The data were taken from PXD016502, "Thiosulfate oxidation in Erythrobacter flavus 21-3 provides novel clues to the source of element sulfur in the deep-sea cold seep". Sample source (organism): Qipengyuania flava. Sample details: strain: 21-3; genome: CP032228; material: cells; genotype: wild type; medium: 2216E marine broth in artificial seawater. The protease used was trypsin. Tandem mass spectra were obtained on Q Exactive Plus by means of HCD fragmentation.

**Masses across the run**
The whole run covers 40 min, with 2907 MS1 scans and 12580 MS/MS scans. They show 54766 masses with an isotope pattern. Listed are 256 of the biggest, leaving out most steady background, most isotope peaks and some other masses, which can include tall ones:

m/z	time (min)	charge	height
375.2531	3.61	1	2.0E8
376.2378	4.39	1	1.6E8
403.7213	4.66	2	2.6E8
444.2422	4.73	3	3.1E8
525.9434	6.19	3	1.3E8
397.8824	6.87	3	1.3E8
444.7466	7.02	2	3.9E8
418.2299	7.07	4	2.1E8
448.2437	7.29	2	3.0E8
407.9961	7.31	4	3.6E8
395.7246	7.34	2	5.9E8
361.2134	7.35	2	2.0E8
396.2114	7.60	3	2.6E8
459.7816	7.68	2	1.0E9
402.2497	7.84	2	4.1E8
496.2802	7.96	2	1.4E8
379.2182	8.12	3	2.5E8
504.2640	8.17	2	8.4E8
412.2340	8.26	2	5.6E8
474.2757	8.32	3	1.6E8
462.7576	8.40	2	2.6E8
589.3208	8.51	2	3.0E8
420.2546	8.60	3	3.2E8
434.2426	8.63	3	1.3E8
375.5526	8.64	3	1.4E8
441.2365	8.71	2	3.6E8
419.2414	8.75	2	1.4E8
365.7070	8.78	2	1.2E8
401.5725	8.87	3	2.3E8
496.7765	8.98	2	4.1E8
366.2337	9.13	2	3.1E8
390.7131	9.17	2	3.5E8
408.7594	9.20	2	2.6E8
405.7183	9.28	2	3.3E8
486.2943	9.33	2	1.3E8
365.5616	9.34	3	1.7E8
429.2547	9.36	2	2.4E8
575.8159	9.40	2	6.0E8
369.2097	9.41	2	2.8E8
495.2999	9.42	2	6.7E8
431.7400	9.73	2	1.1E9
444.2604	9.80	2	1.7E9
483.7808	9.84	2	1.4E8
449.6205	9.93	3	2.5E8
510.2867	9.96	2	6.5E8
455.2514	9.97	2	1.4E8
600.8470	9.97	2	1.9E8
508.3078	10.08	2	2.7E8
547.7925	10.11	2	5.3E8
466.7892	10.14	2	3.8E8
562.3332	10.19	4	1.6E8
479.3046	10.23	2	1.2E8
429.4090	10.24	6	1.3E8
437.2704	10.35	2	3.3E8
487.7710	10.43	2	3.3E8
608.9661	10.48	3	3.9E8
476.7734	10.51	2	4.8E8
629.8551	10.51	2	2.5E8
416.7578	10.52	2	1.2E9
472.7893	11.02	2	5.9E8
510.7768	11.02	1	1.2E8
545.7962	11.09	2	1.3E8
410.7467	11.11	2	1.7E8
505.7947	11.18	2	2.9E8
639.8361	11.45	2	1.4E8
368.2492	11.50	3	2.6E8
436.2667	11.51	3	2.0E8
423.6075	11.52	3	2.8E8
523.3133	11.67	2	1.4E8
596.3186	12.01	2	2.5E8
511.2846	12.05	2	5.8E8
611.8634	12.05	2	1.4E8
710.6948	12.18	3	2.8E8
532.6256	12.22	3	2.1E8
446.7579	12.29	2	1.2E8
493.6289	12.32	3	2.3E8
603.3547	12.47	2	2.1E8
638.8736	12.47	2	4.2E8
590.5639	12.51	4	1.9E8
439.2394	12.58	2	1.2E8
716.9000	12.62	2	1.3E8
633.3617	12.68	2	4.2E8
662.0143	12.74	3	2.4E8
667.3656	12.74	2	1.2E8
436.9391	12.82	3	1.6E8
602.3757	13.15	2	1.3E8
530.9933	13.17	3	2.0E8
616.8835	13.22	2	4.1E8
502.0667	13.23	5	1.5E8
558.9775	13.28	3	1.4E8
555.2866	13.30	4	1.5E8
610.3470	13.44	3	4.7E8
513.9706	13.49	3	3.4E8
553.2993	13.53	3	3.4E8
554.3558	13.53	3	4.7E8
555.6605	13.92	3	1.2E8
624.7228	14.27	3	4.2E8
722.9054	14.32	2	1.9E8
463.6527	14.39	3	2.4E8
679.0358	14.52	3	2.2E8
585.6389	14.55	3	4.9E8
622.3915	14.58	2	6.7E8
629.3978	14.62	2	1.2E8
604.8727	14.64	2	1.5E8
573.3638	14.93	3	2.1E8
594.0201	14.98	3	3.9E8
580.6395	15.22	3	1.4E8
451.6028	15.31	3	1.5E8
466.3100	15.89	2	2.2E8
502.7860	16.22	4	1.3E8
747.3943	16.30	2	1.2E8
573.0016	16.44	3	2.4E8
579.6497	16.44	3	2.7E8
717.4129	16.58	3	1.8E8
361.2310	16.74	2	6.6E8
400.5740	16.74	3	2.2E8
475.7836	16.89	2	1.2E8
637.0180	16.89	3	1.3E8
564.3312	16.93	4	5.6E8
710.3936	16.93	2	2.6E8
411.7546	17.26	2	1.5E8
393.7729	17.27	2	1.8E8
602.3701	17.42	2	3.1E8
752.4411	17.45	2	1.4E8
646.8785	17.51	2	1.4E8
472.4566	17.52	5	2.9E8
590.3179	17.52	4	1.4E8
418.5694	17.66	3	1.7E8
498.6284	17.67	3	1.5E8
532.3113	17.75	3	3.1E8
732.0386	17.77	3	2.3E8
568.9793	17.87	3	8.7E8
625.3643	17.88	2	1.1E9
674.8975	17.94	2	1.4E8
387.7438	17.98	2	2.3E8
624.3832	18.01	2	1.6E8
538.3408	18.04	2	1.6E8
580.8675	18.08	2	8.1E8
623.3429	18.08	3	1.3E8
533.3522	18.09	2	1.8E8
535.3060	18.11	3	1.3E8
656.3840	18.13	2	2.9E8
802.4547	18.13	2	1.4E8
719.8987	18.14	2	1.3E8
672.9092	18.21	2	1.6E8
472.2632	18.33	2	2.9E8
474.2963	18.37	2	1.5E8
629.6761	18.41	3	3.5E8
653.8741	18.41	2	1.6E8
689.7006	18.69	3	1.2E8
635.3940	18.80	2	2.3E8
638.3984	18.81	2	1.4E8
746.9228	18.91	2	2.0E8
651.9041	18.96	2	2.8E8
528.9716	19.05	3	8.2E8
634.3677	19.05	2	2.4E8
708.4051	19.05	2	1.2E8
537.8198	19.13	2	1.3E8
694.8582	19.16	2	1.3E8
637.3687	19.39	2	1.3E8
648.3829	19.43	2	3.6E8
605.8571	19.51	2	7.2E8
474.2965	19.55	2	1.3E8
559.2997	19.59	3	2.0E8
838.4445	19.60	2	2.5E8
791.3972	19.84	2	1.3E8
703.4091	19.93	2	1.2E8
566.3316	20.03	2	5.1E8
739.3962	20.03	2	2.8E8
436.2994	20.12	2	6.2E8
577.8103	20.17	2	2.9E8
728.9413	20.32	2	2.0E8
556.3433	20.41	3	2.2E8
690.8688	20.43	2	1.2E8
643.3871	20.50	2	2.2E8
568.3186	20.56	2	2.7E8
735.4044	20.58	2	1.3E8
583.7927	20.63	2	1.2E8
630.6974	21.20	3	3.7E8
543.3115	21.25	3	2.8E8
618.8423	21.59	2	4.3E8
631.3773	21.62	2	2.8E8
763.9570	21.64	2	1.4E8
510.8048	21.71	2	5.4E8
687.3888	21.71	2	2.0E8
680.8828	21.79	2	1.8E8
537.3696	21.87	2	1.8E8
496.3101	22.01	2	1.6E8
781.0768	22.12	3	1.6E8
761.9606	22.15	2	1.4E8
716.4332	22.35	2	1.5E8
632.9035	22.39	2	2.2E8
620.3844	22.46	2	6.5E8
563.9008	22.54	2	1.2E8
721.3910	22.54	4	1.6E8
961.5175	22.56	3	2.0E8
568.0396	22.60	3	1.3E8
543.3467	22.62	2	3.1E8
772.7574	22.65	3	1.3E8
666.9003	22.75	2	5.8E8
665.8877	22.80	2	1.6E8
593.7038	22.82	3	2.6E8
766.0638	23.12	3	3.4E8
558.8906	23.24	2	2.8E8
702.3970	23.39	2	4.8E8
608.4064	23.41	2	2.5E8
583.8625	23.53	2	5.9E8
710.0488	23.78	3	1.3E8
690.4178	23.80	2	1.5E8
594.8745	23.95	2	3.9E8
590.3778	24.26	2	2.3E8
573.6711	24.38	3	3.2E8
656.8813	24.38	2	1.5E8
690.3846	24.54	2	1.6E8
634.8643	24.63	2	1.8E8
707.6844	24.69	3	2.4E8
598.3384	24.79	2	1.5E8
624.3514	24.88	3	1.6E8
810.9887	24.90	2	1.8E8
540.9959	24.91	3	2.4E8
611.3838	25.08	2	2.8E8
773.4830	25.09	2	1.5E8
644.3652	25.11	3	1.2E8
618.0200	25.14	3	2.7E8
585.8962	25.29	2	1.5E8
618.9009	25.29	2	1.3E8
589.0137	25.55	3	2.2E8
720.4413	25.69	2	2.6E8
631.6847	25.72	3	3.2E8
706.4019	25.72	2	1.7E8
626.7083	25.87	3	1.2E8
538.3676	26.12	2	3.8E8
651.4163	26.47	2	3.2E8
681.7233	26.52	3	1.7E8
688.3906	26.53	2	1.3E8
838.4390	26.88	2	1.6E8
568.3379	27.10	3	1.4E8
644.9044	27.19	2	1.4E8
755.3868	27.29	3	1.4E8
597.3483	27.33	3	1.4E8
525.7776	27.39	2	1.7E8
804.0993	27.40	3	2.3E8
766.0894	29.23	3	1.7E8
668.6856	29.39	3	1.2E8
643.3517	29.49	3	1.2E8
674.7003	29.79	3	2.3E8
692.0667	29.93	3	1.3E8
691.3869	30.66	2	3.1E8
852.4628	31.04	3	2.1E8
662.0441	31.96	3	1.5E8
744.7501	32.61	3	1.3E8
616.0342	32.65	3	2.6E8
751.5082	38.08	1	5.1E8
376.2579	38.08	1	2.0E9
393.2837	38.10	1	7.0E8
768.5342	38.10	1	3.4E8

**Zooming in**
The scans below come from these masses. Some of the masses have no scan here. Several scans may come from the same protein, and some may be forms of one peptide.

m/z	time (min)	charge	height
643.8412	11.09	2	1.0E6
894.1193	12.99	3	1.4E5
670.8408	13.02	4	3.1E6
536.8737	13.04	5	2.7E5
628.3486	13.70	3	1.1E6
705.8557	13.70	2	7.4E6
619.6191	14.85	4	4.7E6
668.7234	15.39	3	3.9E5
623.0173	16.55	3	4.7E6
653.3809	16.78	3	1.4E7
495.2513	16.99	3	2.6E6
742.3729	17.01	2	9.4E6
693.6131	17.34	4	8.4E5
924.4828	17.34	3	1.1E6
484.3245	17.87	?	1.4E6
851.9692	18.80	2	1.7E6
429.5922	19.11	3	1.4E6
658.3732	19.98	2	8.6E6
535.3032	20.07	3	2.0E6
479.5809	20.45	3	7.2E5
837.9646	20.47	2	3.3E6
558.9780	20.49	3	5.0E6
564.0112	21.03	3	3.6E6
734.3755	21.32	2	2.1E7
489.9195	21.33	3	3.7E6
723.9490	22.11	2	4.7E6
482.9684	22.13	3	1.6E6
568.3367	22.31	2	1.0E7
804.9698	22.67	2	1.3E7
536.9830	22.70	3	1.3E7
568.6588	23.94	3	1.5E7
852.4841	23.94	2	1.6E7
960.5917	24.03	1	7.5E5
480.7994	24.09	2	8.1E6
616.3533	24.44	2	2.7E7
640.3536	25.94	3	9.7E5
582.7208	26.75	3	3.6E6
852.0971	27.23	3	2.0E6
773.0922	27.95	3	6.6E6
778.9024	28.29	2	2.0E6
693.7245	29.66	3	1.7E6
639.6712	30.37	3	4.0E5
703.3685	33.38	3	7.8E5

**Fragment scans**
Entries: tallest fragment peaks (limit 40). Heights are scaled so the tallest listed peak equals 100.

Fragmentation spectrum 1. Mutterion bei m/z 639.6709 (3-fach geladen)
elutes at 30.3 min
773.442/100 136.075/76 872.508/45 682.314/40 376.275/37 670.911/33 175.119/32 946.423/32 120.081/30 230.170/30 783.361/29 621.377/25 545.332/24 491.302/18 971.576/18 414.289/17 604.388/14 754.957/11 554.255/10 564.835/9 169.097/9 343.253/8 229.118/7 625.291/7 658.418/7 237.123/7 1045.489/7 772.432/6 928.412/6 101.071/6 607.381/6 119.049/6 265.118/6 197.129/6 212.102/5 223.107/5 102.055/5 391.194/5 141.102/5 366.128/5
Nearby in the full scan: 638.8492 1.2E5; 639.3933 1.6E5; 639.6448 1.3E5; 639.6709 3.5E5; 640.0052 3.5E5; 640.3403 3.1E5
Top candidate: (tmt)-LAMLDVVYTGAYTDR
Confidence in the match: near certain, 99%
Source protein: TonB-dependent receptor (EKJ_09580, A0A3T1CGL0, Qipengyuania flava)
Peaks accounted for:
y1: 175.119
y3: 391.194
y4: 554.255
y5: 625.291
y6: 682.314
y7: 783.361
y8: 946.423
y9: 1045.489
b1: 343.253
b2: 414.289
b3: 545.332
b4: 658.418
b5: 773.442
b6: 872.508
b7: 971.576
y8-H2O: 928.412
int. LD: 229.118
int. YT-CO: 237.123
int. YT: 265.118
immonium Y: 136.075
whole tag: 230.170

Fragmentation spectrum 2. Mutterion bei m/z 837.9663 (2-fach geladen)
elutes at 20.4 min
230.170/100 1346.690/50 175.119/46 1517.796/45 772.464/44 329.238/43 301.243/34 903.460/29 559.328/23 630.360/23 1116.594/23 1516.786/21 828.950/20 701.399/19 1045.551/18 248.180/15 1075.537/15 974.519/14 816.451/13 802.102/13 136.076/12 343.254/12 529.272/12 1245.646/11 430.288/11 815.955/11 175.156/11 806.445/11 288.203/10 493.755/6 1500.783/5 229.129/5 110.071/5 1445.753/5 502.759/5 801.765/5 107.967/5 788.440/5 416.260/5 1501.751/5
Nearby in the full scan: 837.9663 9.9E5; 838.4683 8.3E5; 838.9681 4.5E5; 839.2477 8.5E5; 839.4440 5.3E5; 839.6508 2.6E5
Top candidate: (tmt)-VTEAASDTALAGIAR
Confidence in the match: near certain, 99%
Source protein: Cadmium-translocating P-type ATPase (cadA, A0A5P6NBL5, Qipengyuania flava)
Peaks accounted for:
y1: 175.119
y4: 416.260
y8: 772.464
y10: 974.519
y11: 1045.551
y12: 1116.594
y13: 1245.646
y14: 1346.690
b1: 329.238
b2: 430.288
b3: 559.328
b4: 630.360
b5: 701.399
b6: 788.440
b7: 903.460
b9: 1075.537
b14: 1500.783
y2-NH3: 229.129
a1: 301.243
parent-H2O²⁺: 828.950
whole tag: 230.170

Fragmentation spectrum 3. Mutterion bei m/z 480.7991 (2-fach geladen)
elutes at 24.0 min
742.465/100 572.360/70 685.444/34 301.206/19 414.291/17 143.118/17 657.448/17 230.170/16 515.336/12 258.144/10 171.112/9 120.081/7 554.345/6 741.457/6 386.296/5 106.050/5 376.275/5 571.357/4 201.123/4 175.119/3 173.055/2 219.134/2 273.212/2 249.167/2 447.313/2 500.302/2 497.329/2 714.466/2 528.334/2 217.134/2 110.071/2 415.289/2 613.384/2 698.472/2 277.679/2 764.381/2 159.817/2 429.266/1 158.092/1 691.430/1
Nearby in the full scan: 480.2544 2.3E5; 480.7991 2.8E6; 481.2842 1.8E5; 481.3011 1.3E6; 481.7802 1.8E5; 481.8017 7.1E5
Top candidate: (tmt)-AITGLGLS
Confidence in the match: near certain, 99%
Source protein: Large ribosomal subunit protein bL12 (rplL, A0A222ERL5, Qipengyuania flava)
Peaks accounted for:
y1: 106.050
y2: 219.134
b1: 301.206
b2: 414.291
b3: 515.336
b4: 572.360
b5: 685.444
b6: 742.465
y2-H2O: 201.123
y3-H2O: 258.144
b3-H2O: 497.329
b4-H2O: 554.345
a1: 273.212
a2: 386.296
a5: 657.448
a6: 714.466
int. GL-CO: 143.118
int. GL: 171.112
whole tag: 230.170

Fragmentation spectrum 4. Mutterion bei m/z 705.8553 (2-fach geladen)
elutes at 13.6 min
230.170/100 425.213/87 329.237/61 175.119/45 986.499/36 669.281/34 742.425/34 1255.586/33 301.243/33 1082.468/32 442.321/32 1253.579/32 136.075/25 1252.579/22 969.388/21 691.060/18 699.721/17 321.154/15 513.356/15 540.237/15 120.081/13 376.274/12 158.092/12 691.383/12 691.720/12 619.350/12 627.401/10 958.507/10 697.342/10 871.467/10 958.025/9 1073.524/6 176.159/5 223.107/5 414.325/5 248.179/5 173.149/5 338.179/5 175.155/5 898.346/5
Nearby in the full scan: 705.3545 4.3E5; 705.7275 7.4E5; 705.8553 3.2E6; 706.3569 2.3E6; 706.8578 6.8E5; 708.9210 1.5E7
Top candidate: (tmt)-VIANDEDSYR
Confidence in the match: near certain, 99%
Source protein: Ubiquinone/menaquinone biosynthesis C-methyltransferase UbiE (ubiE, A0A5P6N9P2, Qipengyuania flava)
Peaks accounted for:
y1: 175.119
y2: 338.179
y3: 425.213
y4: 540.237
y5: 669.281
y7: 898.346
y8: 969.388
y9: 1082.468
b1: 329.237
b2: 442.321
b3: 513.356
b4: 627.401
b5: 742.425
b6: 871.467
b7: 986.499
b8: 1073.524
y1-NH3: 158.092
y2-NH3: 321.154
a1: 301.243
a2: 414.325
parent-NH3²⁺: 697.342
immonium Y: 136.075
whole tag: 230.170

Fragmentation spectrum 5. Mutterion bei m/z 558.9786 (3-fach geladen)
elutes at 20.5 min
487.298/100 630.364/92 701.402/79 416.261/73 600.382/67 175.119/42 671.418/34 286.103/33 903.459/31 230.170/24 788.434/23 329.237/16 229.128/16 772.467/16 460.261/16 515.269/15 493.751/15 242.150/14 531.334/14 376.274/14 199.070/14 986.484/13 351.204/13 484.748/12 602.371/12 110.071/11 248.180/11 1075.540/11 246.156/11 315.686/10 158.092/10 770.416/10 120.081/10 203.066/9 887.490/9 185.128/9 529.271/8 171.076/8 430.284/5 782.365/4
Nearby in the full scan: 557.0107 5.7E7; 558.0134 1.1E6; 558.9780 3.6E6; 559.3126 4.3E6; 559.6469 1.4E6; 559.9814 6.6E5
Same neutral mass as scan 2, in a different charge state and at about the same time. Shared peaks include scan 2's b4, b5, b6, b7, b9, y1, y4 and y8.
Top candidate: (tmt)-VTEAASDTALAGIAR
Confidence in the match: near certain, 99%
Source protein: Cadmium-translocating P-type ATPase (cadA, A0A5P6NBL5, Qipengyuania flava)
Peaks accounted for:
y1: 175.119
y2: 246.156
y4: 416.261
y5: 487.298
y6: 600.382
y7: 671.418
y8: 772.467
y9: 887.490
b1: 329.237
b2: 430.284
b4: 630.364
b5: 701.402
b6: 788.434
b7: 903.459
b9: 1075.540
y1-NH3: 158.092
y2-NH3: 229.128
b6-H2O: 770.416
a3: 531.334
a4: 602.371
int. AL: 185.128
int. SD: 203.066
int. LAG: 242.150
whole tag: 230.170

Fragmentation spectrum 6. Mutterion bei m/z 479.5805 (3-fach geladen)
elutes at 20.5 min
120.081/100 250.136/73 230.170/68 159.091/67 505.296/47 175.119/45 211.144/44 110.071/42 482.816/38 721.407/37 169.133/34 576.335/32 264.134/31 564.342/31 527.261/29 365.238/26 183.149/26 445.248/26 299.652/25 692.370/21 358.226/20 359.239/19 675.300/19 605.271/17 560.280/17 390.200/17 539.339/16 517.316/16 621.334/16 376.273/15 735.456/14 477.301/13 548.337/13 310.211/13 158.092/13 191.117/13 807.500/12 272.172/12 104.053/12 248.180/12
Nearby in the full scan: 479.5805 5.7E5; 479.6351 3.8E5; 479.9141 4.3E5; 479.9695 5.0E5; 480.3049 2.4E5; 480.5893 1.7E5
Top candidate: (tmt)-C(cam)HAFAFDLAR
Confidence in the match: very likely, 90%
Source protein: SDR family NAD(P)-dependent oxidoreductase (D0Y83_11555, A0A5P6NCS9, Qipengyuania flava)
Peaks accounted for:
y1: 175.119
y3: 359.239
y5: 621.334
y6: 692.370
b1: 390.200
b2: 527.261
b2²⁺: 264.134
b3²⁺: 299.652
y1-NH3: 158.092
immonium H: 110.071
immonium F: 120.081
whole tag: 230.170

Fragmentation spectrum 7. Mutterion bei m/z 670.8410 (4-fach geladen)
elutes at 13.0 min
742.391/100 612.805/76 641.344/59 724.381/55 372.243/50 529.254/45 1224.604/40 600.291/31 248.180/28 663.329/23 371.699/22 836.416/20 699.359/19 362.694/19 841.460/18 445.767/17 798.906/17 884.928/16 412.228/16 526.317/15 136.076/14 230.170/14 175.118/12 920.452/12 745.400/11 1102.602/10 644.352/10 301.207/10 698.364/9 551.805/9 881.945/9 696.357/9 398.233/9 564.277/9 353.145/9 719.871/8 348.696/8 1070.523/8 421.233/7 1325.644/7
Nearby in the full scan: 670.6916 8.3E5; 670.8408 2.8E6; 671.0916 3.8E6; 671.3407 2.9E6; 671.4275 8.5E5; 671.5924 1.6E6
Top candidate: (tmt)-AAPGDTVAGDGTLTPGPHHVAPPC(cam)R
Confidence in the match: near certain, 99%
Source protein: Class I SAM-dependent RNA methyltransferase (D0Y83_11660, A0A5P6NCZ8, Qipengyuania flava)
Peaks accounted for:
y1: 175.118
y4: 529.254
y5: 600.291
y6: 699.359
y7: 836.416
y9: 1070.523
y10²⁺: 564.277
y11: 1224.604
y11²⁺: 612.805
y12: 1325.644
y12²⁺: 663.329
y13²⁺: 719.871
y15²⁺: 798.906
y17²⁺: 884.928
y18²⁺: 920.452
b1: 301.207
b2: 372.243
b4: 526.317
b5: 641.344
b6: 742.391
b7: 841.460
b6-H2O: 724.381
whole tag: 230.170

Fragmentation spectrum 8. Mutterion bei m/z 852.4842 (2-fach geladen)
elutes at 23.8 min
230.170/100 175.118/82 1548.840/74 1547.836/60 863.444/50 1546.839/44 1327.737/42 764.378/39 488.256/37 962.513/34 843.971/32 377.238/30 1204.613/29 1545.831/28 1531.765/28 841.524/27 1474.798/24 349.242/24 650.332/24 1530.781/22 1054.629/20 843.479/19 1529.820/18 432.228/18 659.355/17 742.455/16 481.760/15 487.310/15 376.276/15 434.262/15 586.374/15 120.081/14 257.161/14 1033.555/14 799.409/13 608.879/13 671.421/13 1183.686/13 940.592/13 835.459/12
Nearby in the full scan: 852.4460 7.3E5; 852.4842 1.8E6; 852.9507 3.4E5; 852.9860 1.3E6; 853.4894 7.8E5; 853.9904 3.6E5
Top candidate: (tmt)-FGSENVVAGNIIVR
Confidence in the match: near certain, 99%
Source protein: Large ribosomal subunit protein bL27 (rpmA, A0A222EWE1, Qipengyuania flava)
Peaks accounted for:
y1: 175.118
y6: 671.421
y7: 742.455
y8: 841.524
y9: 940.592
y10: 1054.629
y11: 1183.686
y13: 1327.737
b1: 377.238
b2: 434.262
b4: 650.332
b5: 764.378
b6: 863.444
b7: 962.513
b8: 1033.555
b10: 1204.613
y2-NH3: 257.161
a1: 349.242
parent-H2O²⁺: 843.479
parent-NH3²⁺: 843.971
immonium F: 120.081
whole tag: 230.170

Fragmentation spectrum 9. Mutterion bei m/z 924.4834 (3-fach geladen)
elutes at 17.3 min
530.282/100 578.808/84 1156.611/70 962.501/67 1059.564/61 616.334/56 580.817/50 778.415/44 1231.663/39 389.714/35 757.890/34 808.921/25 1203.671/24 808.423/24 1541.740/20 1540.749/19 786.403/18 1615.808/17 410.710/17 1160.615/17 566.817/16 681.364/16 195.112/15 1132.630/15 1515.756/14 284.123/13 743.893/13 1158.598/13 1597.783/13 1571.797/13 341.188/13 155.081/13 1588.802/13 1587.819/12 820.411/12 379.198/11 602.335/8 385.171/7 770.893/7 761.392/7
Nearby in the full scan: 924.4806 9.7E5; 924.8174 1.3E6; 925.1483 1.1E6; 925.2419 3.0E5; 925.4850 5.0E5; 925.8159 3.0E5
Top candidate: (tmt)-FRDGDLQVAPGETPPPSPPPQPSR
Confidence in the match: very likely, 90%
Source protein: Exodeoxyribonuclease 7 large subunit (xseA, A0A5P6NB44, Qipengyuania flava)
Peaks accounted for:
y6: 681.364
y6²⁺: 341.188
y7: 778.415
y7²⁺: 389.714
y9: 962.501
y10: 1059.564
y10²⁺: 530.282
y11: 1156.611
y11²⁺: 578.808
y15: 1540.749
y15²⁺: 770.893
b5: 820.411
b5²⁺: 410.710
b8: 1160.615
b8²⁺: 580.817
b9: 1231.663
b9²⁺: 616.334
b12²⁺: 757.890
b13: 1615.808
b13²⁺: 808.423
y7-NH3: 761.392
a8: 1132.630
a9: 1203.671
int. PG: 155.081
int. PP: 195.112
int. PGE: 284.123
int. PPPS: 379.198
int. PGET: 385.171
b13²⁺ 13C: 808.921
y15 13C: 1541.740

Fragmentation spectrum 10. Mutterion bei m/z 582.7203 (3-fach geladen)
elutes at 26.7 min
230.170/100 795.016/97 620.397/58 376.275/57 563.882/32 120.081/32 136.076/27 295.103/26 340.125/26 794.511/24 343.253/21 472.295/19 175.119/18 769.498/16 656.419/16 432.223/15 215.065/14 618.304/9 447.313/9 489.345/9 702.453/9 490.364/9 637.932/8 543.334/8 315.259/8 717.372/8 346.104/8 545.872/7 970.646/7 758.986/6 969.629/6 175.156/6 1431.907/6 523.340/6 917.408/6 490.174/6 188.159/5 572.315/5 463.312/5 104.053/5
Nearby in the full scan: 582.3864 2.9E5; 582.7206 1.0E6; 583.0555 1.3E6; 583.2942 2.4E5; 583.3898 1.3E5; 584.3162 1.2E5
Top candidate: (tmt)-IEAIIK(tmt)PFK(tmt)
Confidence in the match: near certain, 99%
Source protein: Nitrogen regulatory protein P-II (glnB, A0A222EX43, Qipengyuania flava)
Peaks accounted for:
y1: 376.275
y2: 523.340
y3: 620.397
y5²⁺: 545.872
y7²⁺: 637.932
y8²⁺: 702.453
b1: 343.253
b2: 472.295
b3: 543.334
b4: 656.419
b5: 769.498
b6²⁺: 563.882
a1: 315.259
immonium F: 120.081
whole tag: 230.170

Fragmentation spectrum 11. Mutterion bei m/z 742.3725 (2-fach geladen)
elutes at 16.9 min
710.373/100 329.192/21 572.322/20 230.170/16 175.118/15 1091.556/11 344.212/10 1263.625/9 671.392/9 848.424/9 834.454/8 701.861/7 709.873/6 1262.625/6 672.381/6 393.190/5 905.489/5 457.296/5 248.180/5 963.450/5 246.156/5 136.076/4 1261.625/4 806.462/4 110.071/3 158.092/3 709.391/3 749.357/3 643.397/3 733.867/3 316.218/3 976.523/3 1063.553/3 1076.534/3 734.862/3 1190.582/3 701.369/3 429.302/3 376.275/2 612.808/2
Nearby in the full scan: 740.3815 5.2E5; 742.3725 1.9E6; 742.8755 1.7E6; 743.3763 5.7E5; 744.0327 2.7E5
Top candidate: (tmt)-NLDVYAADM(ox)AR
Confidence in the match: near certain, 99%
Source protein: TonB-dependent receptor (EKJ_09580, A0A3T1CGL0, Qipengyuania flava)
Peaks accounted for:
y1: 175.118
y2: 246.156
y3: 393.190
b1: 344.212
b2: 457.296
b3: 572.322
b4: 671.392
b5: 834.454
b6: 905.489
b7: 976.523
b8: 1091.556
y1-NH3: 158.092
y3-CH4SO: 329.192
y7-CH4SO: 749.357
y8-CH4SO: 848.424
y9-CH4SO: 963.450
y10-CH4SO: 1076.534
a1: 316.218
a2: 429.302
a4: 643.397
a5: 806.462
a8: 1063.553
parent-CH4SO²⁺: 710.373
immonium Y: 136.076
whole tag: 230.170

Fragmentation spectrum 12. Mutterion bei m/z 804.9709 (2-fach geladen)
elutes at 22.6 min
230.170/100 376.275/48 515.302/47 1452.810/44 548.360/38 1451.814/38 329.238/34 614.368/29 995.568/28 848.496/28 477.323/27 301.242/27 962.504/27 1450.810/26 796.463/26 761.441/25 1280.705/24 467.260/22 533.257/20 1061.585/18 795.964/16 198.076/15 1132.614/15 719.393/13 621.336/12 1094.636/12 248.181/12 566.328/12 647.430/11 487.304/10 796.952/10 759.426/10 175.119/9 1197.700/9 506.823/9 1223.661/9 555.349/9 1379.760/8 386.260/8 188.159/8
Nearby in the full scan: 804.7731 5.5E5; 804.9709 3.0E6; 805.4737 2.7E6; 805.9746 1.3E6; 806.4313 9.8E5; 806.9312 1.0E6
Top candidate: (tmt)-VGEVFSNVATK(tmt)
Confidence in the match: near certain, 99%
Source protein: Ubiquinone/menaquinone biosynthesis C-methyltransferase UbiE (ubiE, A0A5P6N9P2, Qipengyuania flava)
Peaks accounted for:
y1: 376.275
y2: 477.323
y3: 548.360
y4: 647.430
y6: 848.496
y7: 995.568
y8: 1094.636
y9: 1223.661
y10: 1280.705
b1: 329.238
b2: 386.260
b3: 515.302
b4: 614.368
b5: 761.441
b7: 962.504
b8: 1061.585
b9: 1132.614
a1: 301.242
a3: 487.304
parent-H2O²⁺: 795.964
parent-NH3²⁺: 796.463
whole tag: 230.170

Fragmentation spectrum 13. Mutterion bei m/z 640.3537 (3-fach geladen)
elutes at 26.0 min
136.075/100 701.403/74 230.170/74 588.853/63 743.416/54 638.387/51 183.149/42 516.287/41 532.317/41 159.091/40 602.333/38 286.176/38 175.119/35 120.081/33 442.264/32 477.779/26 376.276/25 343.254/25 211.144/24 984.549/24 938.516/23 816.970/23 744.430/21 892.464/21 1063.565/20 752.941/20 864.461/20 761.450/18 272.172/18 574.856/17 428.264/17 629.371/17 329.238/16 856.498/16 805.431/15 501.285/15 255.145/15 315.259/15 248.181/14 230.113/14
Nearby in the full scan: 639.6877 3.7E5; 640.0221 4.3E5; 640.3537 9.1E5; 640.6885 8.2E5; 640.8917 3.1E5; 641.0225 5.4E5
Top candidate: (tmt)-VGDTVYAGAINLGNAVR
Confidence in the match: near certain, 99%
Source protein: Cadmium-translocating P-type ATPase (cadA, A0A5P6NBL5, Qipengyuania flava)
Peaks accounted for:
y1: 175.119
y5: 516.287
y6: 629.371
y7: 743.416
y8: 856.498
y10: 984.549
b1: 329.238
b3: 501.285
b4: 602.333
b5: 701.403
b6: 864.461
b9: 1063.565
immonium Y: 136.075
whole tag: 230.170

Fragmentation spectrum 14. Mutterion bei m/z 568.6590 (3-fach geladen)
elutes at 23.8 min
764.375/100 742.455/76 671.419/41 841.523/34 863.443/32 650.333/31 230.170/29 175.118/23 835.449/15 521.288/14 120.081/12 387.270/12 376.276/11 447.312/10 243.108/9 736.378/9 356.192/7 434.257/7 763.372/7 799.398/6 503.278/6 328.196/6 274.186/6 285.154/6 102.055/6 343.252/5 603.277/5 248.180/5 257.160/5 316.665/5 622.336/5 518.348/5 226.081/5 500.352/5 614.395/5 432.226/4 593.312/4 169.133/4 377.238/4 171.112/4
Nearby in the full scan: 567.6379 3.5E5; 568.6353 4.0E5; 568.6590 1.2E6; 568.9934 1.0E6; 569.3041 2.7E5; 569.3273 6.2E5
Same neutral mass as scan 8, in a different charge state and at about the same time. Recurring here: that scan's b2, b4, b5, b6, y1, y6, y7 and y8.
Top candidate: (tmt)-FGSENVVAGNIIVR
Confidence in the match: near certain, 99%
Source protein: Large ribosomal subunit protein bL27 (rpmA, A0A222EWE1, Qipengyuania flava)
Peaks accounted for:
y1: 175.118
y2: 274.186
y3: 387.270
y4: 500.352
y5: 614.395
y6: 671.419
y7: 742.455
y8: 841.523
b1: 377.238
b2: 434.257
b3: 521.288
b4: 650.333
b5: 764.375
b6: 863.443
y2-NH3: 257.160
b3-H2O: 503.278
a4: 622.336
a5: 736.378
a6: 835.449
int. VA: 171.112
int. AGN: 243.108
int. GNI: 285.154
int. AGNI: 356.192
immonium E: 102.055
immonium F: 120.081
whole tag: 230.170

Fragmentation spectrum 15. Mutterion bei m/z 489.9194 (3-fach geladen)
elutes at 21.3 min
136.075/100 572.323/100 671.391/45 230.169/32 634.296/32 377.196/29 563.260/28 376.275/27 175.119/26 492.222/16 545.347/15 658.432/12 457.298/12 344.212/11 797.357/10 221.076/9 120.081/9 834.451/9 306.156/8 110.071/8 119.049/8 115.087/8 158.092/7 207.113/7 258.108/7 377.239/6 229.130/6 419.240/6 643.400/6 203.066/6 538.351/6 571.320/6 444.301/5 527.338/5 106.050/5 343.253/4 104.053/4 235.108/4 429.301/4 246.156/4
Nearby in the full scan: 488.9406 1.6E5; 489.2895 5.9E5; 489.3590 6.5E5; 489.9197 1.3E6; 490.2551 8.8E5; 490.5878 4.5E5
Compared with scan 11, the neutral mass is about 15.99 Da lighter. The peaks in common include that scan's b1, b2, b3, b4, b5, y1 and y2. Shifted by that mass: scan 11's y3 to 377.196.
Top candidate: (tmt)-NLDVYAADMAR
Confidence in the match: near certain, 99%
Source protein: TonB-dependent receptor (EKJ_09580, A0A3T1CGL0, Qipengyuania flava)
Peaks accounted for:
y1: 175.119
y2: 246.156
y3: 377.196
y4: 492.222
y5: 563.260
y6: 634.296
y7: 797.357
b1: 344.212
b2: 457.298
b3: 572.323
b4: 671.391
b5: 834.451
y1-NH3: 158.092
y2-NH3: 229.130
a2: 429.301
a4: 643.400
int. YA-CO: 207.113
int. YA: 235.108
int. AAD: 258.108
immonium M: 104.053
immonium Y: 136.075
whole tag: 230.169

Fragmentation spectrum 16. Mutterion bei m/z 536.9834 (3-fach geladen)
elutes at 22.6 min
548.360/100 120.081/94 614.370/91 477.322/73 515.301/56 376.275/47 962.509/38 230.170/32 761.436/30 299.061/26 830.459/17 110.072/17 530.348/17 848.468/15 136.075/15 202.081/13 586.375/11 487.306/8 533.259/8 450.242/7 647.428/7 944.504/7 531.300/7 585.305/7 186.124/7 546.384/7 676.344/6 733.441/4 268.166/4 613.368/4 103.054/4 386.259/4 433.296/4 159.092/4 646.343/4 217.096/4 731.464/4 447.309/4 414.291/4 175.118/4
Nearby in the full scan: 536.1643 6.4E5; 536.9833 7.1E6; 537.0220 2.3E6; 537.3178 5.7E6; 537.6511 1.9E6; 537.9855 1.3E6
The same neutral mass as scan 12, in a different charge state and at about the same time. Recurring here: scan 12's b3, b4, b5, b7, y1, y2, y3 and y4.
Top candidate: (tmt)-VGEVFSNVATK(tmt)
Confidence in the match: near certain, 99%
Source protein: Ubiquinone/menaquinone biosynthesis C-methyltransferase UbiE (ubiE, A0A5P6N9P2, Qipengyuania flava)
Peaks accounted for:
y1: 376.275
y2: 477.322
y3: 548.360
y4: 647.428
b2: 386.259
b3: 515.301
b4: 614.370
b5: 761.436
b6: 848.468
b7: 962.509
y3-H2O: 530.348
b6-H2O: 830.459
b7-H2O: 944.504
a3: 487.306
a4: 586.375
a5: 733.441
int. SN: 202.081
immonium F: 120.081
whole tag: 230.170

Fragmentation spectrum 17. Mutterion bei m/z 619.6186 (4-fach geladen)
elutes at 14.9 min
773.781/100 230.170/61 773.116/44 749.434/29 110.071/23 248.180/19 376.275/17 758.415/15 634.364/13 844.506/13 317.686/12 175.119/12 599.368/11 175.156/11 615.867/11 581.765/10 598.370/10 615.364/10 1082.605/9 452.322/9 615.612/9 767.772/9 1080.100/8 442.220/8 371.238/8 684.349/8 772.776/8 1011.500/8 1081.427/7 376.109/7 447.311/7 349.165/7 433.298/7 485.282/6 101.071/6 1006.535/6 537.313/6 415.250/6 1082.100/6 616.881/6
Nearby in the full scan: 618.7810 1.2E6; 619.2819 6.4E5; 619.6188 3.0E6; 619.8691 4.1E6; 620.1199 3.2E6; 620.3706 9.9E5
Top candidate: (tmt)-EGVNK(tmt)AE(cam)AEEIK(tmt)GK(tmt)
Confidence in the match: long shot, 15%
Alternative assignments: (tmt)-E(cam)GVNK(tmt)AEAEEIK(tmt)GK(tmt) (long shot, 15%)
Localization is not certain.
Source protein: Large ribosomal subunit protein bL12 (rplL, A0A222ERL5, Qipengyuania flava), if the peptide is right
Fragments explained for the first candidate:
y1: 376.275
y2: 433.298
y4²⁺: 452.322
y7²⁺: 616.881
parent-NH3⁴⁺: 615.364
whole tag: 230.170
parent-NH3⁴⁺ 13C: 615.612
parent-NH3⁴⁺ 13C2: 615.867

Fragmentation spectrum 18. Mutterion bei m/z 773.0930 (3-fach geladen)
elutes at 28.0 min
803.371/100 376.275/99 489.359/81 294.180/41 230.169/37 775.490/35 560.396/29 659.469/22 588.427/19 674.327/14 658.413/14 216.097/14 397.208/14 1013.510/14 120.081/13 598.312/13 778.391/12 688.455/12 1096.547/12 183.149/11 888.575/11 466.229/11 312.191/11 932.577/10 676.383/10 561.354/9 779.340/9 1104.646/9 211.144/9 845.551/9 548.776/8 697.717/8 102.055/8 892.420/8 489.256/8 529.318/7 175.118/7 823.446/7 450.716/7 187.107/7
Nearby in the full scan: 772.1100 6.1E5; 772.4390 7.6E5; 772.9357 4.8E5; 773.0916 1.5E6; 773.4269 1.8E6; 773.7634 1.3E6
Top candidate: (tmt)-SGDNAEPLTVSEISQALK(tmt)
Confidence in the match: near certain, 99%
Source protein: Exodeoxyribonuclease 7 large subunit (xseA, A0A5P6NB44, Qipengyuania flava)
Peaks accounted for:
y1: 376.275
y2: 489.359
y3: 560.396
y4: 688.455
y5: 775.490
y6: 888.575
y8: 1104.646
b3: 489.256
b5: 674.327
b6: 803.371
b8: 1013.510
b9-H2O: 1096.547
int. PL-CO: 183.149
int. VS: 187.107
int. PL: 211.144
int. SQ: 216.097
int. PLT-H2O: 294.180
int. PLT: 312.191
immonium E: 102.055
whole tag: 230.169

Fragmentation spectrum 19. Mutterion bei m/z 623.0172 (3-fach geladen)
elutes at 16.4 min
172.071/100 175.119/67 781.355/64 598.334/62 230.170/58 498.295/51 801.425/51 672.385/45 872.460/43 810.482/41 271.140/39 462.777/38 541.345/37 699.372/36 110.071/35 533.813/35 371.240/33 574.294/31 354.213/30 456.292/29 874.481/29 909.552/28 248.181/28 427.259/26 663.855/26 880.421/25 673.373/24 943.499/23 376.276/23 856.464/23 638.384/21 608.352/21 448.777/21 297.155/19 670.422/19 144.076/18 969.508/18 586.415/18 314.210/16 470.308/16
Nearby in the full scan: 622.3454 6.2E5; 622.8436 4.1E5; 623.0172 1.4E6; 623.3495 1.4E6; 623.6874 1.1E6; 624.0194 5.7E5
Top candidate: (tmt)-RAPTPTAAAEMAVPVR
Confidence in the match: near certain, 99%
Source protein: Exodeoxyribonuclease 7 large subunit (xseA, A0A5P6NB44, Qipengyuania flava)
Peaks accounted for:
y1: 175.119
y3: 371.240
y4: 470.308
y5: 541.345
y6: 672.385
y7: 801.425
y8: 872.460
y9: 943.499
b6²⁺: 427.259
b7²⁺: 462.777
b8²⁺: 498.295
b9²⁺: 533.813
b10²⁺: 598.334
b11²⁺: 663.855
b12²⁺: 699.372
y3-NH3: 354.213
b4-NH3: 638.384
whole tag: 230.170

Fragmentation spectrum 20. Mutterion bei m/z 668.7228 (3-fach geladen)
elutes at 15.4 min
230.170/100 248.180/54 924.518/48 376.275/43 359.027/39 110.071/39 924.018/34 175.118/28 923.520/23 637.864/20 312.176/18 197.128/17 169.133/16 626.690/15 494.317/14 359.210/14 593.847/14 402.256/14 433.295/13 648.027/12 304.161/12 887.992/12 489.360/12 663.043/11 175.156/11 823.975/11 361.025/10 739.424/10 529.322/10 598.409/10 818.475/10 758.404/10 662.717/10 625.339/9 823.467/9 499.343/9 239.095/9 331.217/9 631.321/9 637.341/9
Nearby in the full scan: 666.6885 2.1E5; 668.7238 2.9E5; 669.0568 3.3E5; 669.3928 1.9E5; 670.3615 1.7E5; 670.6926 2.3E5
Top candidate: (tmt)-EGVNK(tmt)AEAEEIK(tmt)
Confidence in the match: very likely, 90%
Source protein: Large ribosomal subunit protein bL12 (rplL, A0A222ERL5, Qipengyuania flava)
Peaks accounted for:
y1: 376.275
y2: 489.360
y5: 818.475
y11²⁺: 823.467
b1: 359.210
b6²⁺: 529.322
b7²⁺: 593.847
b10²⁺: 758.404
a1: 331.217
parent-H2O³⁺: 662.717
parent-NH3³⁺: 663.043
whole tag: 230.170
y11²⁺ 13C: 823.975

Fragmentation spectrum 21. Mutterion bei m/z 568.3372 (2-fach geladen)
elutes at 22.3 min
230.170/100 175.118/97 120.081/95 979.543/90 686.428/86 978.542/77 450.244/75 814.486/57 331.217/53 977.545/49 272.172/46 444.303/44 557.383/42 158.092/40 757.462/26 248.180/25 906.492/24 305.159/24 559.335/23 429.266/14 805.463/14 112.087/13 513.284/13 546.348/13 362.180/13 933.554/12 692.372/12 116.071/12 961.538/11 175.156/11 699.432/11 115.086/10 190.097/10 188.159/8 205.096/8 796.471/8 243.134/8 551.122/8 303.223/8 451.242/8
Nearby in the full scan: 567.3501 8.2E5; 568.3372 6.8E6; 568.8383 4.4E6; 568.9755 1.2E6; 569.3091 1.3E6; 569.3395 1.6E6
Top candidate: (tmt)-TLLEAGFR
Confidence in the match: near certain, 99%
Source protein: Class I SAM-dependent RNA methyltransferase (D0Y83_11660, A0A5P6NCZ8, Qipengyuania flava)
Peaks accounted for:
y1: 175.118
y4: 450.244
y6: 692.372
y7: 805.463
b1: 331.217
b2: 444.303
b3: 557.383
b4: 686.428
b5: 757.462
b6: 814.486
y1-NH3: 158.092
y2-NH3: 305.159
y3-NH3: 362.180
b6-H2O: 796.471
a1: 303.223
parent-H2O²⁺: 559.335
int. GF: 205.096
int. LE: 243.134
immonium R-NH3: 112.087
immonium F: 120.081
whole tag: 230.170

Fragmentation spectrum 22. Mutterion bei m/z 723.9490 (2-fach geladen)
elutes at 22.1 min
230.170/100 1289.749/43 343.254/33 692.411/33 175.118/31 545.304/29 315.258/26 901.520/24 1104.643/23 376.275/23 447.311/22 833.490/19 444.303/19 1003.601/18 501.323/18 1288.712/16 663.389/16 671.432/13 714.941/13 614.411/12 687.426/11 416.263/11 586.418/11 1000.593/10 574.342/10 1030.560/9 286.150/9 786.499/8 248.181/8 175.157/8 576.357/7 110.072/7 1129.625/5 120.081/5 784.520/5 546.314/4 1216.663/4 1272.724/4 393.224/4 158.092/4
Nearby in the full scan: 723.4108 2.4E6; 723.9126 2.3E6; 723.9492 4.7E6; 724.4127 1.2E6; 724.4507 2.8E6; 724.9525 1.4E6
Top candidate: (tmt)-ITGLGLSEAK(tmt)
Confidence in the match: near certain, 99%
Source protein: Large ribosomal subunit protein bL12 (rplL, A0A222ERL5, Qipengyuania flava)
Peaks accounted for:
y1: 376.275
y2: 447.311
y3: 576.357
y4: 663.389
y6: 833.490
y8: 1003.601
y9: 1104.643
b1: 343.254
b2: 444.303
b3: 501.323
b4: 614.411
b5: 671.432
b6: 784.520
b8: 1000.593
a1: 315.258
a4: 586.418
parent-H2O²⁺: 714.941
whole tag: 230.170

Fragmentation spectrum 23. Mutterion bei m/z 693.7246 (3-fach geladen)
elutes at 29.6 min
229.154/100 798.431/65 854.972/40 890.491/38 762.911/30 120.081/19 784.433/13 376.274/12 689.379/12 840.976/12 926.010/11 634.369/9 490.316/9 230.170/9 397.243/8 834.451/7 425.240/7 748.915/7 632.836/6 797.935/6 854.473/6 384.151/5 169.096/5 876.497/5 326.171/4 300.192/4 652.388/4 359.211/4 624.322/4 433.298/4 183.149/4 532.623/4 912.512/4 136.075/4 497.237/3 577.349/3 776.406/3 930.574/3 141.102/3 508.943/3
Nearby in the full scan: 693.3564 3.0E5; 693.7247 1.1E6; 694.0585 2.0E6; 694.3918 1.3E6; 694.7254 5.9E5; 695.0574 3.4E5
Top candidate: (tmt)-EC(cam)HILRPELFALAAPL
Confidence in the match: near certain, 99%
Source protein: Class I SAM-dependent RNA methyltransferase (D0Y83_11660, A0A5P6NCZ8, Qipengyuania flava)
Peaks accounted for:
y2: 229.154
y3: 300.192
b1: 359.211
b8²⁺: 632.836
b9²⁺: 689.379
b10²⁺: 762.911
b11²⁺: 798.431
b12²⁺: 854.972
b13²⁺: 890.491
b14²⁺: 926.010
b8-NH3²⁺: 624.322
int. AP-CO: 141.102
int. AP: 169.096
immonium F: 120.081
whole tag: 230.170

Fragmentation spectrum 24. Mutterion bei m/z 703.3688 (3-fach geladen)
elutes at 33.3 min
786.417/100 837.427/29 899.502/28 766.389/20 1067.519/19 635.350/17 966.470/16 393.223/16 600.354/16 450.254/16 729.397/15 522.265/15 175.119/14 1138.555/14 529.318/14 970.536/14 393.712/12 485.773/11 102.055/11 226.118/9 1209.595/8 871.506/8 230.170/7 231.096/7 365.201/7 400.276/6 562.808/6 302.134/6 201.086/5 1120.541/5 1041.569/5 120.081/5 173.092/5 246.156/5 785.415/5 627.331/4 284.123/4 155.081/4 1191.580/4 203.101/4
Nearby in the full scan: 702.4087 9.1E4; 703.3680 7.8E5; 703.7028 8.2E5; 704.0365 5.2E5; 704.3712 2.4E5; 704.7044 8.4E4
Top candidate: (tmt)-GIEAEGLAATEAMLEFAR
Confidence in the match: near certain, 99%
Source protein: Class I SAM-dependent RNA methyltransferase (D0Y83_11660, A0A5P6NCZ8, Qipengyuania flava)
Peaks accounted for:
y1: 175.119
y2: 246.156
y3: 393.223
y4: 522.265
y5: 635.350
y6: 766.389
y7: 837.427
y8: 966.470
y9: 1067.519
y10: 1138.555
y11: 1209.595
b2: 400.276
b3: 529.318
b4: 600.354
b5: 729.397
b6: 786.417
b7: 899.502
b8: 970.536
b9: 1041.569
y10-H2O: 1120.541
y11-H2O: 1191.580
a7: 871.506
int. AT-H2O: 155.081
int. AT: 173.092
int. EA: 201.086
int. TE-CO: 203.101
int. TE: 231.096
int. ATE-H2O: 284.123
int. ATE: 302.134
immonium E: 102.055
immonium F: 120.081
whole tag: 230.170

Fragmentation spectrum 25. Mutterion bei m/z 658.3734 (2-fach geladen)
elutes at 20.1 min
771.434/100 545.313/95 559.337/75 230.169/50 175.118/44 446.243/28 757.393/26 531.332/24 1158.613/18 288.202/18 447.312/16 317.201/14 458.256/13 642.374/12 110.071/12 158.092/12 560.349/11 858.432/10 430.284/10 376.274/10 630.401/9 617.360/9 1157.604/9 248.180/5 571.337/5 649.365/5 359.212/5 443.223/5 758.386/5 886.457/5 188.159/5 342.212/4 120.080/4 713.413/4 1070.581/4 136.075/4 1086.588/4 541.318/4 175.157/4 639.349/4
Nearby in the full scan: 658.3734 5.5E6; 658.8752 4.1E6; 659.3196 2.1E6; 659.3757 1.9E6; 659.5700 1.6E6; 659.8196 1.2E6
Top candidate: (tmt)-SLDPDTVLAR
Confidence in the match: near certain, 99%
Source protein: Exodeoxyribonuclease 7 large subunit (xseA, A0A5P6NB44, Qipengyuania flava)
Peaks accounted for:
y1: 175.118
y7: 771.434
y8: 886.457
b1: 317.201
b2: 430.284
b3: 545.313
b4: 642.374
b5: 757.393
b6: 858.432
b8: 1070.581
y1-NH3: 158.092
y3-NH3: 342.212
parent-H2O²⁺: 649.365
whole tag: 230.169

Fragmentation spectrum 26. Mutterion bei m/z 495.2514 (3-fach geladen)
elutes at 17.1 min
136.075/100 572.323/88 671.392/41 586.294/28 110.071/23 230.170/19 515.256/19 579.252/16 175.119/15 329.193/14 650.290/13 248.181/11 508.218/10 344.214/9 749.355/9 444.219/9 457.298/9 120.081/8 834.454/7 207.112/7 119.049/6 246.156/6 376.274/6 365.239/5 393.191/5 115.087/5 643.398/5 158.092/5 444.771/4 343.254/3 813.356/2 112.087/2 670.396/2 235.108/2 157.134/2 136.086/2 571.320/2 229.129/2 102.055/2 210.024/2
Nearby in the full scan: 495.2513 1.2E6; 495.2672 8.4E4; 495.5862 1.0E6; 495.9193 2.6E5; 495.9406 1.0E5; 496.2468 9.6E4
The same neutral mass as scan 11, in a different charge state and at about the same time. Recurring here: scan 11's b1, b2, b3, b4, b5, y1, y2 and y3.
Top candidate: (tmt)-NLDVYAADM(ox)AR
Confidence in the match: near certain, 99%
Source protein: TonB-dependent receptor (EKJ_09580, A0A3T1CGL0, Qipengyuania flava)
Peaks accounted for:
y1: 175.119
y2: 246.156
y3: 393.191
y4: 508.218
y5: 579.252
y6: 650.290
y7: 813.356
b1: 344.214
b2: 457.298
b3: 572.323
b4: 671.392
b5: 834.454
y1-NH3: 158.092
y2-NH3: 229.129
y3-CH4SO: 329.193
y4-CH4SO: 444.219
y5-CH4SO: 515.256
y6-CH4SO: 586.294
y7-CH4SO: 749.355
a4: 643.398
int. YA-CO: 207.112
int. YA: 235.108
immonium R-NH3: 112.087
immonium Y: 136.075
whole tag: 230.170

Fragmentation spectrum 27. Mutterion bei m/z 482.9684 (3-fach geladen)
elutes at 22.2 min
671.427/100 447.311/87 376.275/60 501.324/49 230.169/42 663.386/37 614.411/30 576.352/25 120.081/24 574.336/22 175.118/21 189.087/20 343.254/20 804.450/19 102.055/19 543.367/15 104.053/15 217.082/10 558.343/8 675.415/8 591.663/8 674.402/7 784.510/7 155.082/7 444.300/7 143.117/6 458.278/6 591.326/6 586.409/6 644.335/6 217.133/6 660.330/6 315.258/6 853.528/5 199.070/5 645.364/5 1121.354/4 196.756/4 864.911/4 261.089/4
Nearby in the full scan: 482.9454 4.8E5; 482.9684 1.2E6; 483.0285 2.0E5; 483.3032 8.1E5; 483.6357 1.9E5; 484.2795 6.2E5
The same neutral mass as scan 22, at another charge and at about the same time. Shared peaks include scan 22's b3, b4, b5, b6, y1, y2, y3 and y4.
Top candidate: (tmt)-ITGLGLSEAK(tmt)
Confidence in the match: near certain, 99%
Source protein: Large ribosomal subunit protein bL12 (rplL, A0A222ERL5, Qipengyuania flava)
Peaks accounted for:
y1: 376.275
y2: 447.311
y3: 576.352
y4: 663.386
b1: 343.254
b2: 444.300
b3: 501.324
b4: 614.411
b5: 671.427
b6: 784.510
y3-H2O: 558.343
b7-H2O: 853.528
a1: 315.258
a4: 586.409
int. SE-CO: 189.087
int. SE-H2O: 199.070
int. SE: 217.082
immonium E: 102.055
whole tag: 230.169

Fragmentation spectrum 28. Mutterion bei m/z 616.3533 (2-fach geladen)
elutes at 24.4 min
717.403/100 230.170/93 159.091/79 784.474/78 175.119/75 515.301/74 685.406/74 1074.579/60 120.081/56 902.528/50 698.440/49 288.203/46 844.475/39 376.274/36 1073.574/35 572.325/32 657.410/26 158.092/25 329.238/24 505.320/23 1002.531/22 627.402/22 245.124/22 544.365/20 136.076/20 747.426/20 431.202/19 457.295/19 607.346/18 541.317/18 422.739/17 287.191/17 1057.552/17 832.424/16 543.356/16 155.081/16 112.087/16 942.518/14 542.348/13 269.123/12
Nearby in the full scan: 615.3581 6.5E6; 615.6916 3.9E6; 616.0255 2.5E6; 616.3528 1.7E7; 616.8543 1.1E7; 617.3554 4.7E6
Top candidate: (tmt)-GIDGLVWSR
Confidence in the match: near certain, 99%
Source protein: Ubiquinone/menaquinone biosynthesis C-methyltransferase UbiE (ubiE, A0A5P6N9P2, Qipengyuania flava)
Peaks accounted for:
y1: 175.119
y6: 717.403
y7: 832.424
b1: 287.191
b3: 515.301
b4: 572.325
b5: 685.406
b6: 784.474
y1-NH3: 158.092
y2-NH3: 245.124
y3-NH3: 431.202
a5: 657.410
parent-H2O²⁺: 607.346
immonium R-NH3: 112.087
immonium W: 159.091
whole tag: 230.170

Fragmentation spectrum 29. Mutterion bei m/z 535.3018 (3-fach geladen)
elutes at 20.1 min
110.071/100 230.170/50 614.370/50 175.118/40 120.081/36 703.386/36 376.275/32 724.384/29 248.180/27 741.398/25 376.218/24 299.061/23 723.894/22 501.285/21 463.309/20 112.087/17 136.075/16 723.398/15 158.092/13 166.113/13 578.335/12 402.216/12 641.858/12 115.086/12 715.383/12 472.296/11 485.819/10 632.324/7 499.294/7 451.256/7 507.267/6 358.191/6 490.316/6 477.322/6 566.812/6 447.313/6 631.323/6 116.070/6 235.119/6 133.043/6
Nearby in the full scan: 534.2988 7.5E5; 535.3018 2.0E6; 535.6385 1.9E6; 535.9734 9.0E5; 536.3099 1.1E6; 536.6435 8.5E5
Top candidate: (tmt)-LEC(cam)LRPVGQFR
Confidence in the match: near certain, 99%
Source protein: Class I SAM-dependent RNA methyltransferase (D0Y83_11660, A0A5P6NCZ8, Qipengyuania flava)
Peaks accounted for:
y1: 175.118
y4: 507.267
y6: 703.386
y9²⁺: 566.812
y10²⁺: 631.323
b2: 472.296
b3: 632.324
b5²⁺: 451.256
b9²⁺: 641.858
b10²⁺: 715.383
y1-NH3: 158.092
immonium R-NH3: 112.087
immonium F: 120.081
immonium C(cam): 133.043
whole tag: 230.170

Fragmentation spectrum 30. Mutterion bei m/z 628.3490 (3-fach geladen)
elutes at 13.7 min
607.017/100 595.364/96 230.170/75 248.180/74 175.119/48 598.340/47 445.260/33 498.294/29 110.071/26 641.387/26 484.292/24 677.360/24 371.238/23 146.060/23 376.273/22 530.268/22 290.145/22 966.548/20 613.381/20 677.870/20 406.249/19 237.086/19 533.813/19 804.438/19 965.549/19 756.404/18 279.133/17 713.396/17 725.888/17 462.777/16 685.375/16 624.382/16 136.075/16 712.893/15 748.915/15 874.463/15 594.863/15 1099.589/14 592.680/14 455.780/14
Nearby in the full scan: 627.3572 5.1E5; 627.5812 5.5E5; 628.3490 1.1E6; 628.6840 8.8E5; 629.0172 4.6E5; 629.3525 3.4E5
Compared with scan 19, the neutral mass is about 16.00 Da heavier. Recurring here: scan 19's b7²⁺, b8²⁺, b9²⁺, b10²⁺, y1 and y3.
Top candidate: (tmt)-RAPTPTAAAEM(ox)AVPVR
Confidence in the match: very likely, 90%
Source protein: Exodeoxyribonuclease 7 large subunit (xseA, A0A5P6NB44, Qipengyuania flava)
Peaks accounted for:
y1: 175.119
y3: 371.238
b7²⁺: 462.777
b8²⁺: 498.294
b9²⁺: 533.813
b10²⁺: 598.340
y6-CH4SO: 624.382
parent-CH4SO³⁺: 607.017
whole tag: 230.170

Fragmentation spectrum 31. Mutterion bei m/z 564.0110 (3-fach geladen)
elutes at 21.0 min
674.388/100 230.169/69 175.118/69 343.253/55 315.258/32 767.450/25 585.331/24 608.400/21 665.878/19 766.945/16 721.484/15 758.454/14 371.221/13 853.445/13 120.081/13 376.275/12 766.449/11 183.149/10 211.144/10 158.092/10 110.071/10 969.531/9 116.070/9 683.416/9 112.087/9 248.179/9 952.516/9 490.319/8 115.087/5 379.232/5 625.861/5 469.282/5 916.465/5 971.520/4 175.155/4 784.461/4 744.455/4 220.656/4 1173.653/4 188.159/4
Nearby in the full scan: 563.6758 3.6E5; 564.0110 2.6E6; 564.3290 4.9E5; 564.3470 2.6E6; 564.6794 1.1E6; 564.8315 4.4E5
Top candidate: (tmt)-LPPALVERPLAER
Confidence in the match: near certain, 99%
Source protein: Exodeoxyribonuclease 7 large subunit (xseA, A0A5P6NB44, Qipengyuania flava)
Peaks accounted for:
y1: 175.118
y5: 585.331
y6²⁺: 371.221
y8: 969.531
y11²⁺: 625.861
y12²⁺: 674.388
b1: 343.253
b4: 608.400
b5: 721.484
b12²⁺: 758.454
y1-NH3: 158.092
y7-NH3: 853.445
y8-NH3: 952.516
y12-NH3²⁺: 665.878
a1: 315.258
int. PL-CO: 183.149
int. PL: 211.144
int. PPAL: 379.232
immonium R-NH3: 112.087
whole tag: 230.169

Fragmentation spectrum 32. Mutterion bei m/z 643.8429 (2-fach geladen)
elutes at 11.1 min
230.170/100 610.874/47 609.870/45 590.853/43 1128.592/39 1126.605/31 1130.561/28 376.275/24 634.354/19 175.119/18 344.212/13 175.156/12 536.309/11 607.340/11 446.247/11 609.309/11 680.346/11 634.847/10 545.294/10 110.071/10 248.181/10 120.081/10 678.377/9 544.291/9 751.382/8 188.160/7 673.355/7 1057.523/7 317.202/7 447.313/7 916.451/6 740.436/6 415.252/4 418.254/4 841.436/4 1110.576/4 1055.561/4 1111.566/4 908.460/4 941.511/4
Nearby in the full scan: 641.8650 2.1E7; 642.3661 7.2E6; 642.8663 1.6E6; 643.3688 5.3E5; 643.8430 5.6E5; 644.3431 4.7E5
Top candidate: (tmt)-SEYAAC(cam)K(tmt)
Confidence in the match: near certain, 99%
Source protein: DNA mismatch repair protein MutL (mutL, A0A3T1CIK4, Qipengyuania flava)
Peaks accounted for:
y1: 376.275
y2: 536.309
y3: 607.340
y4: 678.377
y5: 841.436
b1: 317.202
b2: 446.247
b3: 609.309
b4: 680.346
b5: 751.382
a2: 418.254
parent-H2O²⁺: 634.847
whole tag: 230.170

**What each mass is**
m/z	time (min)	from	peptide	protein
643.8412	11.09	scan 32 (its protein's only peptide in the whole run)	(tmt)-SEYAAC(cam)K(tmt)	mutL (rests on one peptide)
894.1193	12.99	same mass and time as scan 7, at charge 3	(tmt)-AAPGDTVAGDGTLTPGPHHVAPPC(cam)R	Class I SAM-dependent RNA methyltransferase (A0A5P6NCZ8)
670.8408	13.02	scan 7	(tmt)-AAPGDTVAGDGTLTPGPHHVAPPC(cam)R	Class I SAM-dependent RNA methyltransferase (A0A5P6NCZ8)
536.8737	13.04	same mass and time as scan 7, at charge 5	(tmt)-AAPGDTVAGDGTLTPGPHHVAPPC(cam)R	Class I SAM-dependent RNA methyltransferase (A0A5P6NCZ8)
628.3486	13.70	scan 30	(tmt)-RAPTPTAAAEM(ox)AVPVR	xseA
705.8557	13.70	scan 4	(tmt)-VIANDEDSYR	ubiE
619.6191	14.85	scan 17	(tmt)-EGVNK(tmt)AE(cam)AEEIK(tmt)GK(tmt) (only a guess)	rplL, if the peptide is right
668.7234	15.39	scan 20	(tmt)-EGVNK(tmt)AEAEEIK(tmt)	rplL
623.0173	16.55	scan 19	(tmt)-RAPTPTAAAEMAVPVR	xseA
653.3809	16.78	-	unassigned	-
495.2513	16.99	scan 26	(tmt)-NLDVYAADM(ox)AR	TonB-dependent receptor (A0A3T1CGL0)
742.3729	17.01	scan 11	(tmt)-NLDVYAADM(ox)AR	TonB-dependent receptor (A0A3T1CGL0)
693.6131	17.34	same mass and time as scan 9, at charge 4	(tmt)-FRDGDLQVAPGETPPPSPPPQPSR	xseA
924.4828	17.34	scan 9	(tmt)-FRDGDLQVAPGETPPPSPPPQPSR	xseA
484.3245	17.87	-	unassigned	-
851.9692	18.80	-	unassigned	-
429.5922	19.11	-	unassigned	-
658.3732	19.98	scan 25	(tmt)-SLDPDTVLAR	xseA
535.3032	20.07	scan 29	(tmt)-LEC(cam)LRPVGQFR	Class I SAM-dependent RNA methyltransferase (A0A5P6NCZ8)
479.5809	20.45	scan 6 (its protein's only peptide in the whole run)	(tmt)-C(cam)HAFAFDLAR	SDR family NAD(P)-dependent oxidoreductase (A0A5P6NCS9) (rests on one peptide)
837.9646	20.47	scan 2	(tmt)-VTEAASDTALAGIAR	cadA
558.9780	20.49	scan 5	(tmt)-VTEAASDTALAGIAR	cadA
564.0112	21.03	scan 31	(tmt)-LPPALVERPLAER	xseA
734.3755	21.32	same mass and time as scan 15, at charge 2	(tmt)-NLDVYAADMAR	TonB-dependent receptor (A0A3T1CGL0)
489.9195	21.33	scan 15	(tmt)-NLDVYAADMAR	TonB-dependent receptor (A0A3T1CGL0)
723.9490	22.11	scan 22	(tmt)-ITGLGLSEAK(tmt)	rplL
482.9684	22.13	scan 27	(tmt)-ITGLGLSEAK(tmt)	rplL
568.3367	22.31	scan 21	(tmt)-TLLEAGFR	Class I SAM-dependent RNA methyltransferase (A0A5P6NCZ8)
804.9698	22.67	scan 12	(tmt)-VGEVFSNVATK(tmt)	ubiE
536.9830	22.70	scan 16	(tmt)-VGEVFSNVATK(tmt)	ubiE
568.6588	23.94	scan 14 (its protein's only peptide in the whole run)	(tmt)-FGSENVVAGNIIVR	rpmA (rests on one peptide)
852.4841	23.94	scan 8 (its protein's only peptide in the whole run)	(tmt)-FGSENVVAGNIIVR	rpmA (rests on one peptide)
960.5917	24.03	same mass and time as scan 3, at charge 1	(tmt)-AITGLGLS	rplL
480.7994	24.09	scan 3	(tmt)-AITGLGLS	rplL
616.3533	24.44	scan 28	(tmt)-GIDGLVWSR	ubiE
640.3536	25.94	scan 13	(tmt)-VGDTVYAGAINLGNAVR	cadA
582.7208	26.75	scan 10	(tmt)-IEAIIK(tmt)PFK(tmt)	glnB
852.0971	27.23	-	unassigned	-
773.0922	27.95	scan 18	(tmt)-SGDNAEPLTVSEISQALK(tmt)	xseA
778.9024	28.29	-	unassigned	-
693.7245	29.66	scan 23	(tmt)-EC(cam)HILRPELFALAAPL	Class I SAM-dependent RNA methyltransferase (A0A5P6NCZ8)
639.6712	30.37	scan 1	(tmt)-LAMLDVVYTGAYTDR	TonB-dependent receptor (A0A3T1CGL0)
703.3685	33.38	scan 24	(tmt)-GIEAEGLAATEAMLEFAR	Class I SAM-dependent RNA methyltransferase (A0A5P6NCZ8)

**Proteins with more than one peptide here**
- Scans 1, 11, 15 and 26: 2 peptides of TonB-dependent receptor (EKJ_09580, A0A3T1CGL0, Qipengyuania flava). These scans cover residues 150-160 and 373-387 of its 896 residues.
- Scans 2, 5 and 13: 2 peptides of Cadmium-translocating P-type ATPase (cadA, A0A5P6NBL5, Qipengyuania flava). These scans cover residues 292-308 and 311-325 of its 707 residues.
- Scans 3, 20, 22 and 27: 3 peptides of Large ribosomal subunit protein bL12 (rplL, A0A222ERL5, Qipengyuania flava). These scans cover residues 78-88 and 100-111 of its 124 residues. Scan 17 may belong here too.
- Scans 4, 12, 16 and 28: 3 peptides of Ubiquinone/menaquinone biosynthesis C-methyltransferase UbiE (ubiE, A0A5P6N9P2, Qipengyuania flava). These scans cover residues 21-31, 105-113 and 189-198 of its 243 residues.
- Scans 7, 21, 23, 24 and 29: 5 peptides of Class I SAM-dependent RNA methyltransferase (D0Y83_11660, A0A5P6NCZ8, Qipengyuania flava). These scans cover residues 27-51, 133-148, 178-195 and 367-385 of its 398 residues.
- Scans 9, 18, 19, 25, 30 and 31: 5 peptides of Exodeoxyribonuclease 7 large subunit (xseA, A0A5P6NB44, Qipengyuania flava). These scans cover residues 20-37, 273-288, 386-398, 411-420 and 449-472 of its 493 residues.